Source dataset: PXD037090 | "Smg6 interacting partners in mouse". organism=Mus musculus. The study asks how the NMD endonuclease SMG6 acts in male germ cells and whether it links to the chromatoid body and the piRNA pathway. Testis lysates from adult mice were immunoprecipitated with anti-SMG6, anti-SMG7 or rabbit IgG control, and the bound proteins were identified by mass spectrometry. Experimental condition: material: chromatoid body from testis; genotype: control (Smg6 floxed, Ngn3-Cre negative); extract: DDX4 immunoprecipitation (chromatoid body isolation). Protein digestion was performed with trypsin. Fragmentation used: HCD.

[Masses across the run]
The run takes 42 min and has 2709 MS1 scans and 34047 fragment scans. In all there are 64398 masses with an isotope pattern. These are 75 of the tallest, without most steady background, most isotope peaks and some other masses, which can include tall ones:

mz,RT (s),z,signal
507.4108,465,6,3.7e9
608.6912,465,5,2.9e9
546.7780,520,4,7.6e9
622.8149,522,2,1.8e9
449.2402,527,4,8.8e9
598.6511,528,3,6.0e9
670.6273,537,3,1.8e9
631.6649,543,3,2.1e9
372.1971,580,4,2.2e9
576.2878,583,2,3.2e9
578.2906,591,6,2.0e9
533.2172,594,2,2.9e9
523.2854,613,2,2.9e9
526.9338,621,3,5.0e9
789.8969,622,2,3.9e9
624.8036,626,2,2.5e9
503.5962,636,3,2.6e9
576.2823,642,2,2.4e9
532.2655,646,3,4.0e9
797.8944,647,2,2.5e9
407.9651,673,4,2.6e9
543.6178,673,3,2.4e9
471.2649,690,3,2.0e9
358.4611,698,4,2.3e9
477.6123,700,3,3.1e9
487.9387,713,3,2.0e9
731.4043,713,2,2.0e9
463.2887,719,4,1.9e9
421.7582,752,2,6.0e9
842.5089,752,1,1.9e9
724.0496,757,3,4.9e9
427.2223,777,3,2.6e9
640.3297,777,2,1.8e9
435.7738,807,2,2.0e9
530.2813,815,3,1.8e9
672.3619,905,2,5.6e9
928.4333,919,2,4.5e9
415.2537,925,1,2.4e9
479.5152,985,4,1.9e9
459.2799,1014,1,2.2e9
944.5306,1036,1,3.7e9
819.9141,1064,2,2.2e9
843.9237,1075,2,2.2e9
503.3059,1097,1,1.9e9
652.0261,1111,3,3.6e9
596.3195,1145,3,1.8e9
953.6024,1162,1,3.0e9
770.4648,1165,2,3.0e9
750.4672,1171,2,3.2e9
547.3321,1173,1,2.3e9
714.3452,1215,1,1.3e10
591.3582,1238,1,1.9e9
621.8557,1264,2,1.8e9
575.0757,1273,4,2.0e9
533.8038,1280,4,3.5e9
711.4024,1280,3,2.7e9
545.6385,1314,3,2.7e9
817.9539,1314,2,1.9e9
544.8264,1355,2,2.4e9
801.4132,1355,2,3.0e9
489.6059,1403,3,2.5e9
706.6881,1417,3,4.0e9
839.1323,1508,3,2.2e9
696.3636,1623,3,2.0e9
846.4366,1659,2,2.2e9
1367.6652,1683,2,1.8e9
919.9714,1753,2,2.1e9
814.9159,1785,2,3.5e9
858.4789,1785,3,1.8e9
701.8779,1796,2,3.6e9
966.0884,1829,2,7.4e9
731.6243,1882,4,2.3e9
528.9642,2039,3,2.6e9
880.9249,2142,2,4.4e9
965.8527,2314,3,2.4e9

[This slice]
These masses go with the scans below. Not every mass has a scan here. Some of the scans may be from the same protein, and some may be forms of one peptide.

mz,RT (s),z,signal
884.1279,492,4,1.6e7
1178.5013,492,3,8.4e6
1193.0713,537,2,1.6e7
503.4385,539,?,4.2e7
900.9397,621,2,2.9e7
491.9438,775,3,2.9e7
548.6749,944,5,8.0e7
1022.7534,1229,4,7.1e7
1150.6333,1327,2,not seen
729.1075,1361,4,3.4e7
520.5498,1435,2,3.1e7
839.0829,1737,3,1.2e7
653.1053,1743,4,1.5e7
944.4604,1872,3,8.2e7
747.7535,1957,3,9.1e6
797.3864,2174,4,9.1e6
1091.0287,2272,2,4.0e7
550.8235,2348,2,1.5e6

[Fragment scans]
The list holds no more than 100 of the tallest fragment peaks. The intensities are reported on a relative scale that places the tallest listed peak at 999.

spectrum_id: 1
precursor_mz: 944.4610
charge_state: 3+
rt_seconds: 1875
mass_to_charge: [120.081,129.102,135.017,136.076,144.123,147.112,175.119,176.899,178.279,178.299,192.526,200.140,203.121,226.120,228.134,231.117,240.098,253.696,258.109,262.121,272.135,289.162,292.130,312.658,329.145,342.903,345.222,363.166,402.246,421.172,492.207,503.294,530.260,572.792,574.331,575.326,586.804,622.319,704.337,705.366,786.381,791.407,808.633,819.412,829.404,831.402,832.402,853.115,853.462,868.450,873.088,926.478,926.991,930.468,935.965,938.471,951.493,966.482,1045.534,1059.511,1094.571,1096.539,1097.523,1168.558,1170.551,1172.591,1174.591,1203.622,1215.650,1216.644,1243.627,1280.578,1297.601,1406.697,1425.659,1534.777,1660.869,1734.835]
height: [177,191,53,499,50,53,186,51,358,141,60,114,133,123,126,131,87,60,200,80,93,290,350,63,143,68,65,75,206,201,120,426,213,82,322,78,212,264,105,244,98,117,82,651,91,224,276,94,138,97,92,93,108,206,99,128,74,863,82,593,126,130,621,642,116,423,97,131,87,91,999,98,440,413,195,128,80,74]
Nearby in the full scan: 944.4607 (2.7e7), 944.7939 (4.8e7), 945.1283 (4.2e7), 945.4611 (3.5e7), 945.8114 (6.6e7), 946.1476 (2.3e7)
Identified fragments:
175.119: y1+
289.162: y2+
402.246: y3+
503.294: y4+
574.331: y5+
705.366: y6+
819.412: y7+
966.482: y8+
1097.523: y9+
1168.558: y10+
1297.601: y11+
1425.659: y12+
231.117: b2+
831.402: b7+
930.468: b8+
1059.511: b9+
530.260: b9++
1172.591: b10+
586.804: b10++
1243.627: b11+
622.319: b11++
1406.697: b12+
832.402: b14++
1734.835: b15+
272.135: y2-NH3+
1280.578: y11-NH3+
203.121: a2+
200.140: LN-CO internal
228.134: LN internal
240.098: QE-H2O internal
258.109: QE internal
292.130: YQ internal
329.145: QEA internal
363.166: AYQ internal
421.172: YQE internal
492.207: AYQE internal
120.081: imm F
136.076: imm Y
Proposed peptide: MVVSREEVELAYQEAMFNMATLNR [probable]

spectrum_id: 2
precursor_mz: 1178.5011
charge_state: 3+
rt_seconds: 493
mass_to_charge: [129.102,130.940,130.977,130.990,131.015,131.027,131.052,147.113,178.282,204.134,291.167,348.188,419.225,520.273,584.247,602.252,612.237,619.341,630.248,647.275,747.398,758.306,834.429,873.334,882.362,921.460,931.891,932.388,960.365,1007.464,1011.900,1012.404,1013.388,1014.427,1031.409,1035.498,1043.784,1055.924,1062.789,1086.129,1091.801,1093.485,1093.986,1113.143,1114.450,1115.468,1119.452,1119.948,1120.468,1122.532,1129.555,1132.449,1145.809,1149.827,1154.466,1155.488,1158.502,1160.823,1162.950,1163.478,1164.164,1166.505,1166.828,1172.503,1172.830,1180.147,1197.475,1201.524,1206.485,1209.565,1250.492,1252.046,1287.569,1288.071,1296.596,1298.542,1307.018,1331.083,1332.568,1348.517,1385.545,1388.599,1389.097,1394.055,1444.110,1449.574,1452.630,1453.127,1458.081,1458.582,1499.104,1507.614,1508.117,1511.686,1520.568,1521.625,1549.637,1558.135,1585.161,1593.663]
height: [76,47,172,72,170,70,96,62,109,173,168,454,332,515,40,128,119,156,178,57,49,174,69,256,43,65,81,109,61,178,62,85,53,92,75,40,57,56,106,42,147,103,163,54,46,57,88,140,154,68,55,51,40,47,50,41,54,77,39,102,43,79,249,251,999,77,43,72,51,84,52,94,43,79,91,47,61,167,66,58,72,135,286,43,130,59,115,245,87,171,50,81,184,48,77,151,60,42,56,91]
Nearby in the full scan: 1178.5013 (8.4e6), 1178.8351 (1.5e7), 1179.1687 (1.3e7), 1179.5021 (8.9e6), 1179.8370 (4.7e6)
Identified fragments:
147.113: y1+
204.134: y2+
291.167: y3+
348.188: y4+
419.225: y5+
520.273: y6+
619.341: y7+
747.398: y8+
834.429: y9+
921.460: y10+
1035.498: y11+
1122.532: y12+
1209.565: y13+
1296.596: y14+
1511.686: y16+
1007.464: y20++
1093.485: y22++
1201.524: y24++
1252.046: y25++
1287.569: y26++
1331.083: y27++
1388.599: y28++
1452.630: y29++
630.248: b7+
758.306: b8+
873.334: b9+
960.365: b10+
1031.409: b11+
1132.449: b12+
1348.517: b14+
1520.568: b16+
882.362: b18++
931.891: b19++
1011.900: b20++
1119.452: b22++
1206.485: b24++
1307.018: b26++
1394.055: b28++
1458.081: b29++
1507.614: b30++
1558.135: b31++
1593.663: b32++
129.102: y1-H2O+
1444.110: y29-NH3++
612.237: b7-H2O+
1013.388: b11-H2O+
1114.450: b12-H2O+
1154.466: b23-NH3++
1197.475: b24-H2O++
1385.545: b28-NH3++
1449.574: b29-NH3++
1499.104: b30-NH3++
1549.637: b31-NH3++
1585.161: b32-NH3++
602.252: a7+
1172.503: prec-H2O+++
1172.830: prec-NH3+++
932.388: b19++ 13C
1012.404: b20++ 13C
1093.986: y22++ 13C
1119.948: b22++ 13C
1288.071: y26++ 13C
1389.097: y28++ 13C
1453.127: y29++ 13C
1458.582: b29++ 13C
1508.117: b30++ 13C
Proposed peptide: SSSSGSHQDSATSEGDRSVC[Carbamidomethyl]SQSSSNSSQVTAGSGK [confident]

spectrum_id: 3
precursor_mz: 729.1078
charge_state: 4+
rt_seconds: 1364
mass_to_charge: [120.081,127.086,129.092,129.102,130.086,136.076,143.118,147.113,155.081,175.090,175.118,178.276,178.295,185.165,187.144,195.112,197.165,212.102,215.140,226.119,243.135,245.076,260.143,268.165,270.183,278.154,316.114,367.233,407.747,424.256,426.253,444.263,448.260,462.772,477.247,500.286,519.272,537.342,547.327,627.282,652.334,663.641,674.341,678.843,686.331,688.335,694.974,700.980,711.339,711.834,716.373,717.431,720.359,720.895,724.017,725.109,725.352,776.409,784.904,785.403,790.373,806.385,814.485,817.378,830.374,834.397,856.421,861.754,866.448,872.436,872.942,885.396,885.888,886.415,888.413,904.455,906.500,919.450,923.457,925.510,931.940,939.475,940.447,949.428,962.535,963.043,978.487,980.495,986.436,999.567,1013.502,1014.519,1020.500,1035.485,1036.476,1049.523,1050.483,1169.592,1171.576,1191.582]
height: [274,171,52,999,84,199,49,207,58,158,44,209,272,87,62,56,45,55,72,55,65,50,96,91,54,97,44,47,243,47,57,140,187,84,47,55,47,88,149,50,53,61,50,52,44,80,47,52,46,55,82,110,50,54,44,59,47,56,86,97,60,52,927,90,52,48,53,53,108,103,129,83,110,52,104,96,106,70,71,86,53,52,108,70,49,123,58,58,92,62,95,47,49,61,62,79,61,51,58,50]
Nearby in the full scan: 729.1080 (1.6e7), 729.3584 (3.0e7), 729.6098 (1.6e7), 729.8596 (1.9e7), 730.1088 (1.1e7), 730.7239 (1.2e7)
Identified fragments:
147.113: y1+
278.154: y2+
448.260: y4+
547.327: y5+
717.431: y7+
814.485: y8+
407.747: y8++
716.373: y13++
784.904: y14++
866.448: y15++
1013.502: y17++
861.754: y22+++
904.455: y23+++
444.263: b4+
688.335: b6+
817.378: b7+
888.413: b8+
1035.485: b9+
986.436: b16++
1050.483: b17++
129.102: y1-H2O+
130.086: y1-NH3+
260.143: y2-H2O+
925.510: y9-NH3+
426.253: b4-H2O+
175.090: a2+
268.165: PGI internal
270.183: GIV internal
316.114: DEA internal
367.233: PGIV internal
424.256: PGIVG internal
537.342: PGIVGL internal
120.081: imm F
136.076: imm Y
785.403: y14++ 13C
Proposed peptide: AMKLEDEAFFYHSNC[Carbamidomethyl]KQPGIVGLMK [confident]

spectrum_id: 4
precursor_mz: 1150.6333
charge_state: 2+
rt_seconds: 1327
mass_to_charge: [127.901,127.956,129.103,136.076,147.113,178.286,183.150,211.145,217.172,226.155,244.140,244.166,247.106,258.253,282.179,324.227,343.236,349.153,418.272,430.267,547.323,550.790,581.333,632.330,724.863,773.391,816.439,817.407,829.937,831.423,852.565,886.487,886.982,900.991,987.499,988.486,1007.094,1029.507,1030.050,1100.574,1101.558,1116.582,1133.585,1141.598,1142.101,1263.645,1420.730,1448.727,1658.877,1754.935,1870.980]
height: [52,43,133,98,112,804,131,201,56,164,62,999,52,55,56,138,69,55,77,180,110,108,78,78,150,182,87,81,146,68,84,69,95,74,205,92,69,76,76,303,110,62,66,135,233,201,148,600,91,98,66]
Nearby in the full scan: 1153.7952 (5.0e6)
Identified fragments:
147.113: y1+
244.166: y2+
343.236: y3+
430.267: y4+
852.565: y8+
244.140: b2+
987.499: b11+
1100.574: b12+
550.790: b12++
1263.645: b13+
632.330: b13++
1448.727: b15+
724.863: b15++
773.391: b16++
1658.877: b17+
829.937: b17++
886.487: b18++
1870.980: b19+
129.103: y1-H2O+
226.155: y2-H2O+
1754.935: b18-NH3+
1420.730: a15+
1142.101: prec-NH3++
183.150: PL-CO internal
211.145: PL internal
324.227: PLL internal
349.153: YGQ internal
136.076: imm Y
886.982: b18++ 13C
Proposed peptide: SRPSSASSGAVLYGQPLLVSVPK [confident]

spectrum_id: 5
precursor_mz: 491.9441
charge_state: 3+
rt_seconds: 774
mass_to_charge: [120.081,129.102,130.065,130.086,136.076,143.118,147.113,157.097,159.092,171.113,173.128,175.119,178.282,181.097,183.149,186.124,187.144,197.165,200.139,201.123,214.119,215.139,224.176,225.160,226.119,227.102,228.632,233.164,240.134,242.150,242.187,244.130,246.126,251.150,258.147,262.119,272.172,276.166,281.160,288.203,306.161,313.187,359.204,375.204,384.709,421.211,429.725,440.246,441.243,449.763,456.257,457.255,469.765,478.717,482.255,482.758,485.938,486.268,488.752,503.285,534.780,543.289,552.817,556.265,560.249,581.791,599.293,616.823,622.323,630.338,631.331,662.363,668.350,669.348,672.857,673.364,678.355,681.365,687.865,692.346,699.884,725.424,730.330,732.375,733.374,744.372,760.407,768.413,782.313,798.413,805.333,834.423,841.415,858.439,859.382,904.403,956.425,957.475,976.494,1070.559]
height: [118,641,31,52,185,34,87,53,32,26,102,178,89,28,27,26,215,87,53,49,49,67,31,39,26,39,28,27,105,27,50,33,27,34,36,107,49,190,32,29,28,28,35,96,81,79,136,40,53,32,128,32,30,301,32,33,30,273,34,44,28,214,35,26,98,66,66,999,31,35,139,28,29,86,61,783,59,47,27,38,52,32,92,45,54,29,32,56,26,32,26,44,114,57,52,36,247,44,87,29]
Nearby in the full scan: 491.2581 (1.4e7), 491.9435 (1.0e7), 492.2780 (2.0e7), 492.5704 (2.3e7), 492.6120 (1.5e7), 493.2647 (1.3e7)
Identified fragments:
175.119: y1+
276.166: y2+
281.160: y4++
858.439: y7+
429.725: y7++
486.268: y8++
543.289: y9++
616.823: y10++
673.364: y11++
242.187: b2+
841.415: y7-NH3+
421.211: y7-NH3++
534.780: y9-NH3++
224.176: b2-H2O+
225.160: b2-NH3+
186.124: b3-H2O++
485.938: prec-H2O+++
375.204: LFN internal
120.081: imm F
Proposed peptide: KLFNIPAERETR [confident]

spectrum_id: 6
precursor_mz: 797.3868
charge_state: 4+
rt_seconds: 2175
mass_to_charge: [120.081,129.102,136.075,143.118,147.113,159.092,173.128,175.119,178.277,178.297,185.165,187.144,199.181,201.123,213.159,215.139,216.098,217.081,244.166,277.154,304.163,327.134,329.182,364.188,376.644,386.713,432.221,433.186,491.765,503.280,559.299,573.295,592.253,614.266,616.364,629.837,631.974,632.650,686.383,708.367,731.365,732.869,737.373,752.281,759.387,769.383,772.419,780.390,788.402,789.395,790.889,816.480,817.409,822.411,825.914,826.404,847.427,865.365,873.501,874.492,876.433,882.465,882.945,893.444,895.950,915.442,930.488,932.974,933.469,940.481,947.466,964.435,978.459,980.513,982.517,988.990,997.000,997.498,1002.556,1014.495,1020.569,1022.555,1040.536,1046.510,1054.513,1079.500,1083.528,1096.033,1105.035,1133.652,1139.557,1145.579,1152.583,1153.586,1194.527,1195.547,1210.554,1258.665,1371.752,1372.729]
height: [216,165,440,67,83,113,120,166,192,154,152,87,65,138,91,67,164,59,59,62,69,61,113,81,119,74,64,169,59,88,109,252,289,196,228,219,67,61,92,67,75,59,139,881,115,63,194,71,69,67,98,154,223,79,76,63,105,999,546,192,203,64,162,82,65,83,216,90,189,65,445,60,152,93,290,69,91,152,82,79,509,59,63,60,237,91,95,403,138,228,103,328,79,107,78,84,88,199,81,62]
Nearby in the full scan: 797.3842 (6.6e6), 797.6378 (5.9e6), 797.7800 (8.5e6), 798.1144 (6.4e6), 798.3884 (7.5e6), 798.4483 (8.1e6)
Identified fragments:
175.119: y1+
304.163: y2+
432.221: y3+
592.253: y4+
752.281: y5+
376.644: y5++
865.365: y6+
433.186: y6++
978.459: y7+
1079.500: y8+
1194.527: y9+
988.990: y16++
769.383: y19+++
1210.554: b11+
790.889: b14++
847.427: b15++
882.945: b16++
947.466: b17++
631.974: b17+++
997.000: b18++
1054.513: b19++
1105.035: b20++
1096.033: b20-H2O++
1152.583: b21-H2O++
329.182: AEK internal
997.498: b18++ 13C
Proposed peptide: MGIDLVHDEAEKELLAEVDTILC[Carbamidomethyl]C[Carbamidomethyl]QER [confident]

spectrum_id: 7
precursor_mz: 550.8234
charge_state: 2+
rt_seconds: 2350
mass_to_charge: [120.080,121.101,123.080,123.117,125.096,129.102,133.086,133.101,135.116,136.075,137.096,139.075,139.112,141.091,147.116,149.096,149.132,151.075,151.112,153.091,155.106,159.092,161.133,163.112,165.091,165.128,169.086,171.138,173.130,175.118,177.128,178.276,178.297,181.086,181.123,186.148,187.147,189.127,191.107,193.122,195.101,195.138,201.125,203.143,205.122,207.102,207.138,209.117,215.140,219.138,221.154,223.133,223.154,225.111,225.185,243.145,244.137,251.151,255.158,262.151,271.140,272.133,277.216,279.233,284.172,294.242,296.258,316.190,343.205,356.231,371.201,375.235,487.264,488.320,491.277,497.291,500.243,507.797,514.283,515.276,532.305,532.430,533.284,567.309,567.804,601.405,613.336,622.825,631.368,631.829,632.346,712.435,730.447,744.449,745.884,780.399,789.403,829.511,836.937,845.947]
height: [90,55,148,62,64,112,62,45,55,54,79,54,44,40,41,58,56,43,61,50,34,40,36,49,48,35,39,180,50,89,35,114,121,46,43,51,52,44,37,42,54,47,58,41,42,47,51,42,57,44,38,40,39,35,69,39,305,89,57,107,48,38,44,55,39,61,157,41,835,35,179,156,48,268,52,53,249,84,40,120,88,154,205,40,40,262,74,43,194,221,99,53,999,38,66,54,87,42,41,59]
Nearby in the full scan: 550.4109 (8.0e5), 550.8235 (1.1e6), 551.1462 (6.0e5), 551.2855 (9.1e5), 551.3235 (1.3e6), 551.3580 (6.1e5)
Identified fragments:
175.118: y1+
375.235: y3+
488.320: y4+
601.405: y5+
829.511: y7+
272.133: b2+
500.243: b4+
613.336: b5+
244.137: a2+
Proposed peptide: RDLDLLSLR [probable]

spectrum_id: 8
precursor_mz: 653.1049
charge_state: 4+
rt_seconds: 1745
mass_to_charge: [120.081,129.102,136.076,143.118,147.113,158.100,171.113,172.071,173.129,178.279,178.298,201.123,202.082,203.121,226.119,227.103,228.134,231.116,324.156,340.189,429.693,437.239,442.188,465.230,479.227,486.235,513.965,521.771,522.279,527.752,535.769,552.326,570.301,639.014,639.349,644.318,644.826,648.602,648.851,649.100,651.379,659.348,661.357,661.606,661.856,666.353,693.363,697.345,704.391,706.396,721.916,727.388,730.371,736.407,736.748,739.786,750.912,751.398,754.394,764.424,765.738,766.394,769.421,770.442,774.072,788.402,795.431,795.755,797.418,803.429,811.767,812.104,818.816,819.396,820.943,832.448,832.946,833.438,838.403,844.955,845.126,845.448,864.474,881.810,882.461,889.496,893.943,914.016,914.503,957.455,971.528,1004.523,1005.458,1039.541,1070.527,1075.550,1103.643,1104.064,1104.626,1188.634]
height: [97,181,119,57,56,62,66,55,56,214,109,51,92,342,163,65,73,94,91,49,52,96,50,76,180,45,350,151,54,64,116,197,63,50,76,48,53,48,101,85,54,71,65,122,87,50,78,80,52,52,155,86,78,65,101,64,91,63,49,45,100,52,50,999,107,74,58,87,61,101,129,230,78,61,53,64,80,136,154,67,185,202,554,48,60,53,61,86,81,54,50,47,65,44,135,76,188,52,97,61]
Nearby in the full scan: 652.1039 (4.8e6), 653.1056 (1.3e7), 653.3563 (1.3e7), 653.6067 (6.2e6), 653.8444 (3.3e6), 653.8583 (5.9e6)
Identified fragments:
147.113: y1+
651.379: y5+
1103.643: y9+
552.326: y9++
721.916: y12++
770.442: y13++
513.965: y13+++
795.431: y20+++
226.119: b2+
442.188: b4+
797.418: b7+
957.455: b8+
479.227: b8++
1070.527: b9+
535.769: b9++
697.345: b12++
129.102: y1-H2O+
769.421: a7+
648.602: prec-H2O++++
648.851: prec-NH3++++
324.156: PPE internal
340.189: PEL internal
437.239: IPPE internal
120.081: imm F
649.100: prec-NH3++++ 13C
Proposed peptide: PQTDKQVC[Carbamidomethyl]IPPELPELLKQFTK [probable]

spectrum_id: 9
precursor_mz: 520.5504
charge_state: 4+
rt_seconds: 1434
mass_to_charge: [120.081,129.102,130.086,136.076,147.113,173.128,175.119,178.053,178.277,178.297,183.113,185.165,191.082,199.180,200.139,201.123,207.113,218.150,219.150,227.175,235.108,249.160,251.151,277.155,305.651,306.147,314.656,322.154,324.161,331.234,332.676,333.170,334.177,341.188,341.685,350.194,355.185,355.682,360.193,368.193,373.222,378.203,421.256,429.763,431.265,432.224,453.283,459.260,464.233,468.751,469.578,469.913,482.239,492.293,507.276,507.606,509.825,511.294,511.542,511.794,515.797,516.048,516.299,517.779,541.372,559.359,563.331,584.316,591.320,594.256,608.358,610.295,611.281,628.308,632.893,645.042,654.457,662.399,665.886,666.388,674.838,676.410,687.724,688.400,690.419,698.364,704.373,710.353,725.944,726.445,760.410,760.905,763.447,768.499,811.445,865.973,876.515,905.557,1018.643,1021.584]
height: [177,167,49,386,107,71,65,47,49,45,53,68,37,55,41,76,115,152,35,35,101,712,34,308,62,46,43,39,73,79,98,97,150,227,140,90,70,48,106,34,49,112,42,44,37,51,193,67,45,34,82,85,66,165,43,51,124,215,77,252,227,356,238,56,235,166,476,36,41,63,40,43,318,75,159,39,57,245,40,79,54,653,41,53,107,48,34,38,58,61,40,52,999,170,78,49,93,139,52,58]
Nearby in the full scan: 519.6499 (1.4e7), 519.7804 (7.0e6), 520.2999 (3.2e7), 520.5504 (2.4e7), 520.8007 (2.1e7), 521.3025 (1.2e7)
Identified fragments:
147.113: y1+
218.150: y2+
331.234: y3+
541.372: y5+
654.457: y6+
768.499: y7+
905.557: y8+
453.283: y8++
1018.643: y9+
509.825: y9++
559.359: y10++
632.893: y11++
676.410: y12++
725.944: y13++
628.308: b5+
314.656: b5++
129.102: y1-H2O+
130.086: y1-NH3+
200.139: y2-H2O+
201.123: y2-NH3+
368.193: b3-NH3+
482.239: b4-NH3+
610.295: b5-H2O+
611.281: b5-NH3+
305.651: b5-H2O++
306.147: b5-NH3++
710.353: b6-NH3+
355.185: b6-H2O++
760.410: b13-H2O++
865.973: b15-NH3++
515.797: prec-H2O++++
516.048: prec-NH3++++
334.177: VSF internal
120.081: imm F
516.299: prec-NH3++++ 13C
726.445: y13++ 13C
760.905: b13-H2O++ 13C
Proposed peptide: QQKNEVSFVIHNLPIIAK at M+1 [confident]

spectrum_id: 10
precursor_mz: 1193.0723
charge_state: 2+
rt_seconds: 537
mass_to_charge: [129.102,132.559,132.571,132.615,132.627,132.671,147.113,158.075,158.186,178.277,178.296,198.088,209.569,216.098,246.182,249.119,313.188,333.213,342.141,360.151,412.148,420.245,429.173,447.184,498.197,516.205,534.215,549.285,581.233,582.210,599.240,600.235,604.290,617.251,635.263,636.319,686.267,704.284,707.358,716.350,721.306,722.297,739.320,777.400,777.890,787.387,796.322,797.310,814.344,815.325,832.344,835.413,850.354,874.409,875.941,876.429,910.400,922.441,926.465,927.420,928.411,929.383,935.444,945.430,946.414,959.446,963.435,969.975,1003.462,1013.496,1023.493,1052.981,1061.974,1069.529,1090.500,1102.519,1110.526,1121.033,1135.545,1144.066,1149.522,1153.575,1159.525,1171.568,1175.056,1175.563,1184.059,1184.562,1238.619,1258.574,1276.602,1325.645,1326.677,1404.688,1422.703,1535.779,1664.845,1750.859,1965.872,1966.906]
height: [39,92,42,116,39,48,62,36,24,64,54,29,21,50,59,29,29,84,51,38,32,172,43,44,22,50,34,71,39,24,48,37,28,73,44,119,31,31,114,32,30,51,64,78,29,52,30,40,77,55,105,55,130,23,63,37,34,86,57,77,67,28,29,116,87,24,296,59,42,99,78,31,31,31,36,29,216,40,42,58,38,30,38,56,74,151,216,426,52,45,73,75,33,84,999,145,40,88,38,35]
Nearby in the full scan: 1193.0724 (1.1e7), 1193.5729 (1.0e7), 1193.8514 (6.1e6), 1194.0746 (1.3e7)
Identified fragments:
147.113: y1+
246.182: y2+
333.213: y3+
420.245: y4+
549.285: y5+
636.319: y6+
707.358: y7+
835.413: y8+
922.441: y9+
1023.493: y10+
1110.526: y11+
1238.619: y12+
1325.645: y13+
1422.703: y14+
1535.779: y15+
1750.859: y17+
875.941: y17++
926.465: y18++
969.975: y19++
1013.496: y20++
1121.033: y22++
360.151: b4+
447.184: b5+
534.215: b6+
635.263: b7+
722.297: b8+
850.354: b9+
963.435: b10+
1965.872: b20+
129.102: y1-H2O+
1404.688: y14-H2O+
342.141: b4-H2O+
429.173: b5-H2O+
516.205: b6-H2O+
617.251: b7-H2O+
704.284: b8-H2O+
832.344: b9-H2O+
945.430: b10-H2O+
946.414: b10-NH3+
1258.574: b13-NH3+
1061.974: b22-NH3++
935.444: a10+
1184.059: prec-H2O++
1184.562: prec-NH3++
198.088: SQ-H2O internal
216.098: SQ internal
313.188: PSK internal
Proposed peptide: SGSQSSTSQLPSKSTSQASESSVK [confident]

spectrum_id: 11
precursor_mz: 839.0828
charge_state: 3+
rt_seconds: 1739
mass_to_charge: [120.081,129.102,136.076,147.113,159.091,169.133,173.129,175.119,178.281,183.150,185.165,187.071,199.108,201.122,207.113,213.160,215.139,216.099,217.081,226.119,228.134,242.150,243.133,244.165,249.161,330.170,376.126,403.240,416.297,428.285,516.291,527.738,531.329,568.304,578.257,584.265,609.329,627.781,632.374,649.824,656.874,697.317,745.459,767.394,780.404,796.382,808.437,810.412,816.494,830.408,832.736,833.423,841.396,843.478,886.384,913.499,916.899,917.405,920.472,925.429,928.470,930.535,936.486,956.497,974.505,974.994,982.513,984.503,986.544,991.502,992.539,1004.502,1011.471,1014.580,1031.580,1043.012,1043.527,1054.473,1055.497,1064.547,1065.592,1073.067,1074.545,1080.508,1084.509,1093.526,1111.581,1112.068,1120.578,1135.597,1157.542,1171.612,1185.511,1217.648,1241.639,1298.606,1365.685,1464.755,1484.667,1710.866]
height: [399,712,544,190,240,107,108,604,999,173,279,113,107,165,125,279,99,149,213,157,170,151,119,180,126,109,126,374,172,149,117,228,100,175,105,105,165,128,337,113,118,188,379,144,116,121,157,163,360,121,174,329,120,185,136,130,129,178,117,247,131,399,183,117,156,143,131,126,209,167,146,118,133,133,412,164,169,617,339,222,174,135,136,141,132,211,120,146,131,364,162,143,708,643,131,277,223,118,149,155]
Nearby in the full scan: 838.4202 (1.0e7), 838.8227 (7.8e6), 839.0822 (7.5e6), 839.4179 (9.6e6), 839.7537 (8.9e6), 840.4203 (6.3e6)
Identified fragments:
175.119: y1+
416.297: y3+
531.329: y4+
632.374: y5+
745.459: y6+
816.494: y7+
930.535: y8+
1031.580: y9+
516.291: y9++
1217.648: y11+
609.329: y11++
974.505: y17++
1043.012: y18++
1093.526: y19++
217.081: b2+
330.170: b3+
697.317: b6+
810.412: b7+
925.429: b8+
1054.473: b9+
527.738: b9++
1185.511: b10+
1298.606: b11+
1484.667: b13+
913.499: y8-NH3+
656.874: y12-H2O++
833.423: prec-NH3+++
Proposed peptide: SEITHELDEMIGETNALTDIKR [confident]

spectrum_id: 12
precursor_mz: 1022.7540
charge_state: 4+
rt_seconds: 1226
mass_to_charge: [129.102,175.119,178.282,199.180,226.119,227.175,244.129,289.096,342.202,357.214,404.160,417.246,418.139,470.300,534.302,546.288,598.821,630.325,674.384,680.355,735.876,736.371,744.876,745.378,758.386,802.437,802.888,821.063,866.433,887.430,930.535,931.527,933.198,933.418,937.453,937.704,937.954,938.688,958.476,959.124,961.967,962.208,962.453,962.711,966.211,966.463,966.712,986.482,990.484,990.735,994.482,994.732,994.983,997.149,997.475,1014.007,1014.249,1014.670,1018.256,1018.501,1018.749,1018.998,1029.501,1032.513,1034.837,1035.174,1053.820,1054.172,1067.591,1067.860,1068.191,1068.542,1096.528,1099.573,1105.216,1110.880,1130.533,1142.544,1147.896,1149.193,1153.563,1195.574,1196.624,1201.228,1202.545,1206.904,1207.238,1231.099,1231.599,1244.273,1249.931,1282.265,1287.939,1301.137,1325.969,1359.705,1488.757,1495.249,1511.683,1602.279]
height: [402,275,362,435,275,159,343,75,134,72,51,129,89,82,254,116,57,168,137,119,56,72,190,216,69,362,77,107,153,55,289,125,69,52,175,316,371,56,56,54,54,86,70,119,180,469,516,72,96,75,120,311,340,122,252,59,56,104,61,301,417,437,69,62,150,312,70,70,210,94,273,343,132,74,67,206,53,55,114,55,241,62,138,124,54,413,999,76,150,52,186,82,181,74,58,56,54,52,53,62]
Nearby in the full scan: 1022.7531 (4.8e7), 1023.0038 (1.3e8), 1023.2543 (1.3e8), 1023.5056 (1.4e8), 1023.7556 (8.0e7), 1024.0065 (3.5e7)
Identified fragments: nothing assigned
Proposed peptide: unassigned

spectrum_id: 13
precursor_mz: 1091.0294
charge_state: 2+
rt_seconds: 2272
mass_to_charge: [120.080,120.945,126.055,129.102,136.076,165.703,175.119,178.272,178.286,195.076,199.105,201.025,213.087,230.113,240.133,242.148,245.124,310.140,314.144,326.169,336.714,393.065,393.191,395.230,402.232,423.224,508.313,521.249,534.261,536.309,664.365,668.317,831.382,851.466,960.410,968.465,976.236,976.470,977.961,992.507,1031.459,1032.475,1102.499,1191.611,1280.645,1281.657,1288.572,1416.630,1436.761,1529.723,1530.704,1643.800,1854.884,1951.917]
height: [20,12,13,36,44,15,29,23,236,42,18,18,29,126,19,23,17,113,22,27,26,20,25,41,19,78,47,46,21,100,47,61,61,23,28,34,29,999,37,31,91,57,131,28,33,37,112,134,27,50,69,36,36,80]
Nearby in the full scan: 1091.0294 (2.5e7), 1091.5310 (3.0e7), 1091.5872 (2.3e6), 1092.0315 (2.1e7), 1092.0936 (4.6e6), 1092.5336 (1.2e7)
Identified fragments:
175.119: y1+
393.191: y3+
521.249: y5+
668.317: y6+
831.382: y7+
1031.459: y9+
1102.499: y10+
1288.572: y11+
1416.630: y12+
1529.723: y13+
1854.884: y16+
1951.917: y17+
976.470: y17++
230.113: b2+
245.124: y2-NH3+
213.087: b2-NH3+
310.140: b3-NH3+
242.148: IQ internal
326.169: PDL internal
423.224: PPDL internal
536.309: PPDLI internal
664.365: PPDLIQ internal
120.080: imm F
136.076: imm Y
Proposed peptide: TQPPDLIQWAAEYFGAMSR [confident]

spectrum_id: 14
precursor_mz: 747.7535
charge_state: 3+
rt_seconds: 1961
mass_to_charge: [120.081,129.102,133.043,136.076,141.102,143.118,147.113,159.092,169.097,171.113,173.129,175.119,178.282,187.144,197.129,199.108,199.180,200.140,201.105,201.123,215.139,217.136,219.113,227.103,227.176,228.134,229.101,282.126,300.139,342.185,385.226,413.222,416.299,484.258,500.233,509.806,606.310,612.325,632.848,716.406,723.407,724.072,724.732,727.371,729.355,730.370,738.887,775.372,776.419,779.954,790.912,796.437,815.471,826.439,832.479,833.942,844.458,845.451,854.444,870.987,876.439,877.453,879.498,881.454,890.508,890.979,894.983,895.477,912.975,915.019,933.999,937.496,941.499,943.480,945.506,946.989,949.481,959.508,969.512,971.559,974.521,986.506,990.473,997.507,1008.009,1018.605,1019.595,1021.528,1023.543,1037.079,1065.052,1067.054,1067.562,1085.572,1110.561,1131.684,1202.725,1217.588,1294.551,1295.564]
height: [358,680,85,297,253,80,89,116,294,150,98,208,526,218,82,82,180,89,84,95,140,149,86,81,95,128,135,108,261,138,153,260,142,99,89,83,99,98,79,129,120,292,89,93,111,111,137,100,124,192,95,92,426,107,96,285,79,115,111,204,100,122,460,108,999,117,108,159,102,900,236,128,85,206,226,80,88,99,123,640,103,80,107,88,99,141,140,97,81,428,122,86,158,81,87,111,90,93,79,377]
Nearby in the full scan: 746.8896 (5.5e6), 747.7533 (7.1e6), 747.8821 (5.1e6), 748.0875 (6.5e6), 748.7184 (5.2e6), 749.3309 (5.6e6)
Identified fragments:
175.119: y1+
890.508: y7+
1018.605: y8+
509.806: y8++
1131.684: y9+
1202.725: y10+
723.407: y12++
779.954: y13++
815.471: y14++
879.498: y15++
915.019: y16++
971.559: y17++
1037.079: y18++
724.072: y19+++
169.097: b2+
300.139: b3+
413.222: b4+
484.258: b5+
796.437: b8+
1110.561: b11+
870.987: y15-NH3++
282.126: b3-H2O+
141.102: a2+
385.226: a4+
171.113: PT-CO internal
187.144: TL-CO internal
197.129: TL-H2O internal
199.108: PT internal
200.140: LN-CO internal
201.105: PM-CO internal
215.139: TL internal
228.134: LN internal
229.101: PM internal
342.185: PML internal
136.076: imm Y
Proposed peptide: APMLAQALNEALKPTLQYLR [confident]

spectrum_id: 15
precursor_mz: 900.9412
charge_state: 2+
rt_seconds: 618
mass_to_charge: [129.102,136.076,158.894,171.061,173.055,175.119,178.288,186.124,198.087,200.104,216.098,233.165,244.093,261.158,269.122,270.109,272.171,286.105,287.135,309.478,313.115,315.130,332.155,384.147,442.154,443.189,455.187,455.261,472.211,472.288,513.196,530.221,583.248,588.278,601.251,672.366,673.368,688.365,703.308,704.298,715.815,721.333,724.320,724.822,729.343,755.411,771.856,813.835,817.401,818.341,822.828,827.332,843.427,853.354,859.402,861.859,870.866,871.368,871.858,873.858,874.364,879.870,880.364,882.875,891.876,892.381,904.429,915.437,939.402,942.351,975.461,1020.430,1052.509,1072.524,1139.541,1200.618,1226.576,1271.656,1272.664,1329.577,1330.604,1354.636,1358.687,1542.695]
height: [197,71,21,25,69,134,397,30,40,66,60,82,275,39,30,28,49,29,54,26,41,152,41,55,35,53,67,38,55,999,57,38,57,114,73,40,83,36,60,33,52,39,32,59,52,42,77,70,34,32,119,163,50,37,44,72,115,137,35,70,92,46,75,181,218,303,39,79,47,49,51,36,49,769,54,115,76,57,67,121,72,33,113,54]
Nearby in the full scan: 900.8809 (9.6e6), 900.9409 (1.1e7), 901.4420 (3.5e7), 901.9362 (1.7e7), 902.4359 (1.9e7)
Identified fragments:
175.119: y1+
472.288: y4+
688.365: y6+
817.401: y7+
904.429: y8+
975.461: y9+
1072.524: y10+
1200.618: y11+
1271.656: y12+
1358.687: y13+
843.427: y17++
173.055: b2+
244.093: b3+
315.130: b4+
443.189: b5+
530.221: b6+
601.251: b7+
729.343: b8+
1329.577: b14+
455.261: y4-NH3+
513.196: b6-NH3+
583.248: b7-H2O+
216.098: a3+
287.135: a4+
200.104: AQ internal
1272.664: y12+ 13C
Proposed peptide: DGAAQSAKPASETDPLSR [confident]
Probably mixed in: FITSQSSHC[Carbamidomethyl]LQNQPR (2+), giving b2+ 261.158, y2+ 272.171, y6+ 755.411, y8+ 1052.509, y9+ 1139.541, y13+ 1542.695

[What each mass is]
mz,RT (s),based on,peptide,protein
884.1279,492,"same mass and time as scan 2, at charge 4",SSSSGSHQDSATSEGDRSVC[Carbamidomethyl]SQSSSNSSQVTAGSGK,Cdkn2aip
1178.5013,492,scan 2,SSSSGSHQDSATSEGDRSVC[Carbamidomethyl]SQSSSNSSQVTAGSGK,Cdkn2aip
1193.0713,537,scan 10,SGSQSSTSQLPSKSTSQASESSVK,Cdkn2aip
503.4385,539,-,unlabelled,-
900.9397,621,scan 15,DGAAQSAKPASETDPLSR,Rnf114
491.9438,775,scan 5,KLFNIPAERETR,Usp4
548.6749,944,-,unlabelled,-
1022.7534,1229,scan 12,unlabelled,-
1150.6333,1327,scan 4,SRPSSASSGAVLYGQPLLVSVPK,Usp4
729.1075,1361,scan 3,AMKLEDEAFFYHSNC[Carbamidomethyl]KQPGIVGLMK,Thyn1
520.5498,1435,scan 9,QQKNEVSFVIHNLPIIAK at M+1,Sephs2
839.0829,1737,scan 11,SEITHELDEMIGETNALTDIKR,Tekt3
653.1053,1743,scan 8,PQTDKQVC[Carbamidomethyl]IPPELPELLKQFTK,Ropn1
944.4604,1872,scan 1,MVVSREEVELAYQEAMFNMATLNR,Sephs2
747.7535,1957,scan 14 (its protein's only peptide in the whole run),APMLAQALNEALKPTLQYLR,Moap1 (rests on one peptide)
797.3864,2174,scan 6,MGIDLVHDEAEKELLAEVDTILC[Carbamidomethyl]C[Carbamidomethyl]QER,Tekt3
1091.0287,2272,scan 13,TQPPDLIQWAAEYFGAMSR,Ropn1
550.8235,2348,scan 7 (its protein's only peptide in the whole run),RDLDLLSLR,Envelope protein (Q3UZF4) (rests on one peptide)

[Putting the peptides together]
- Scans 1 and 9: 2 peptides of Selenide, water dikinase 2 (Sephs2, P97364). These scans cover residues 280-303 and 335-352 of its 452 residues.
- Scans 2 and 10: 2 peptides of CDKN2A-interacting protein (Cdkn2aip, Q8BI72). These scans cover residues 187-222 and 382-405 of its 563 residues.
- Scans 4 and 5: 2 peptides of Ubiquitin carboxyl-terminal hydrolase 4 (Usp4, P35123). These scans cover residues 171-182 and 589-611 of its 962 residues.
- Scans 6 and 11: 2 peptides of Tektin-3 (Tekt3, Q6X6Z7). These scans cover residues 158-179 and 206-232 of its 490 residues.
- Scans 8 and 13: 2 peptides of Ropporin-1 (Ropn1, Q9ESG2). These scans cover residues 2-23 and 28-46 of its 212 residues.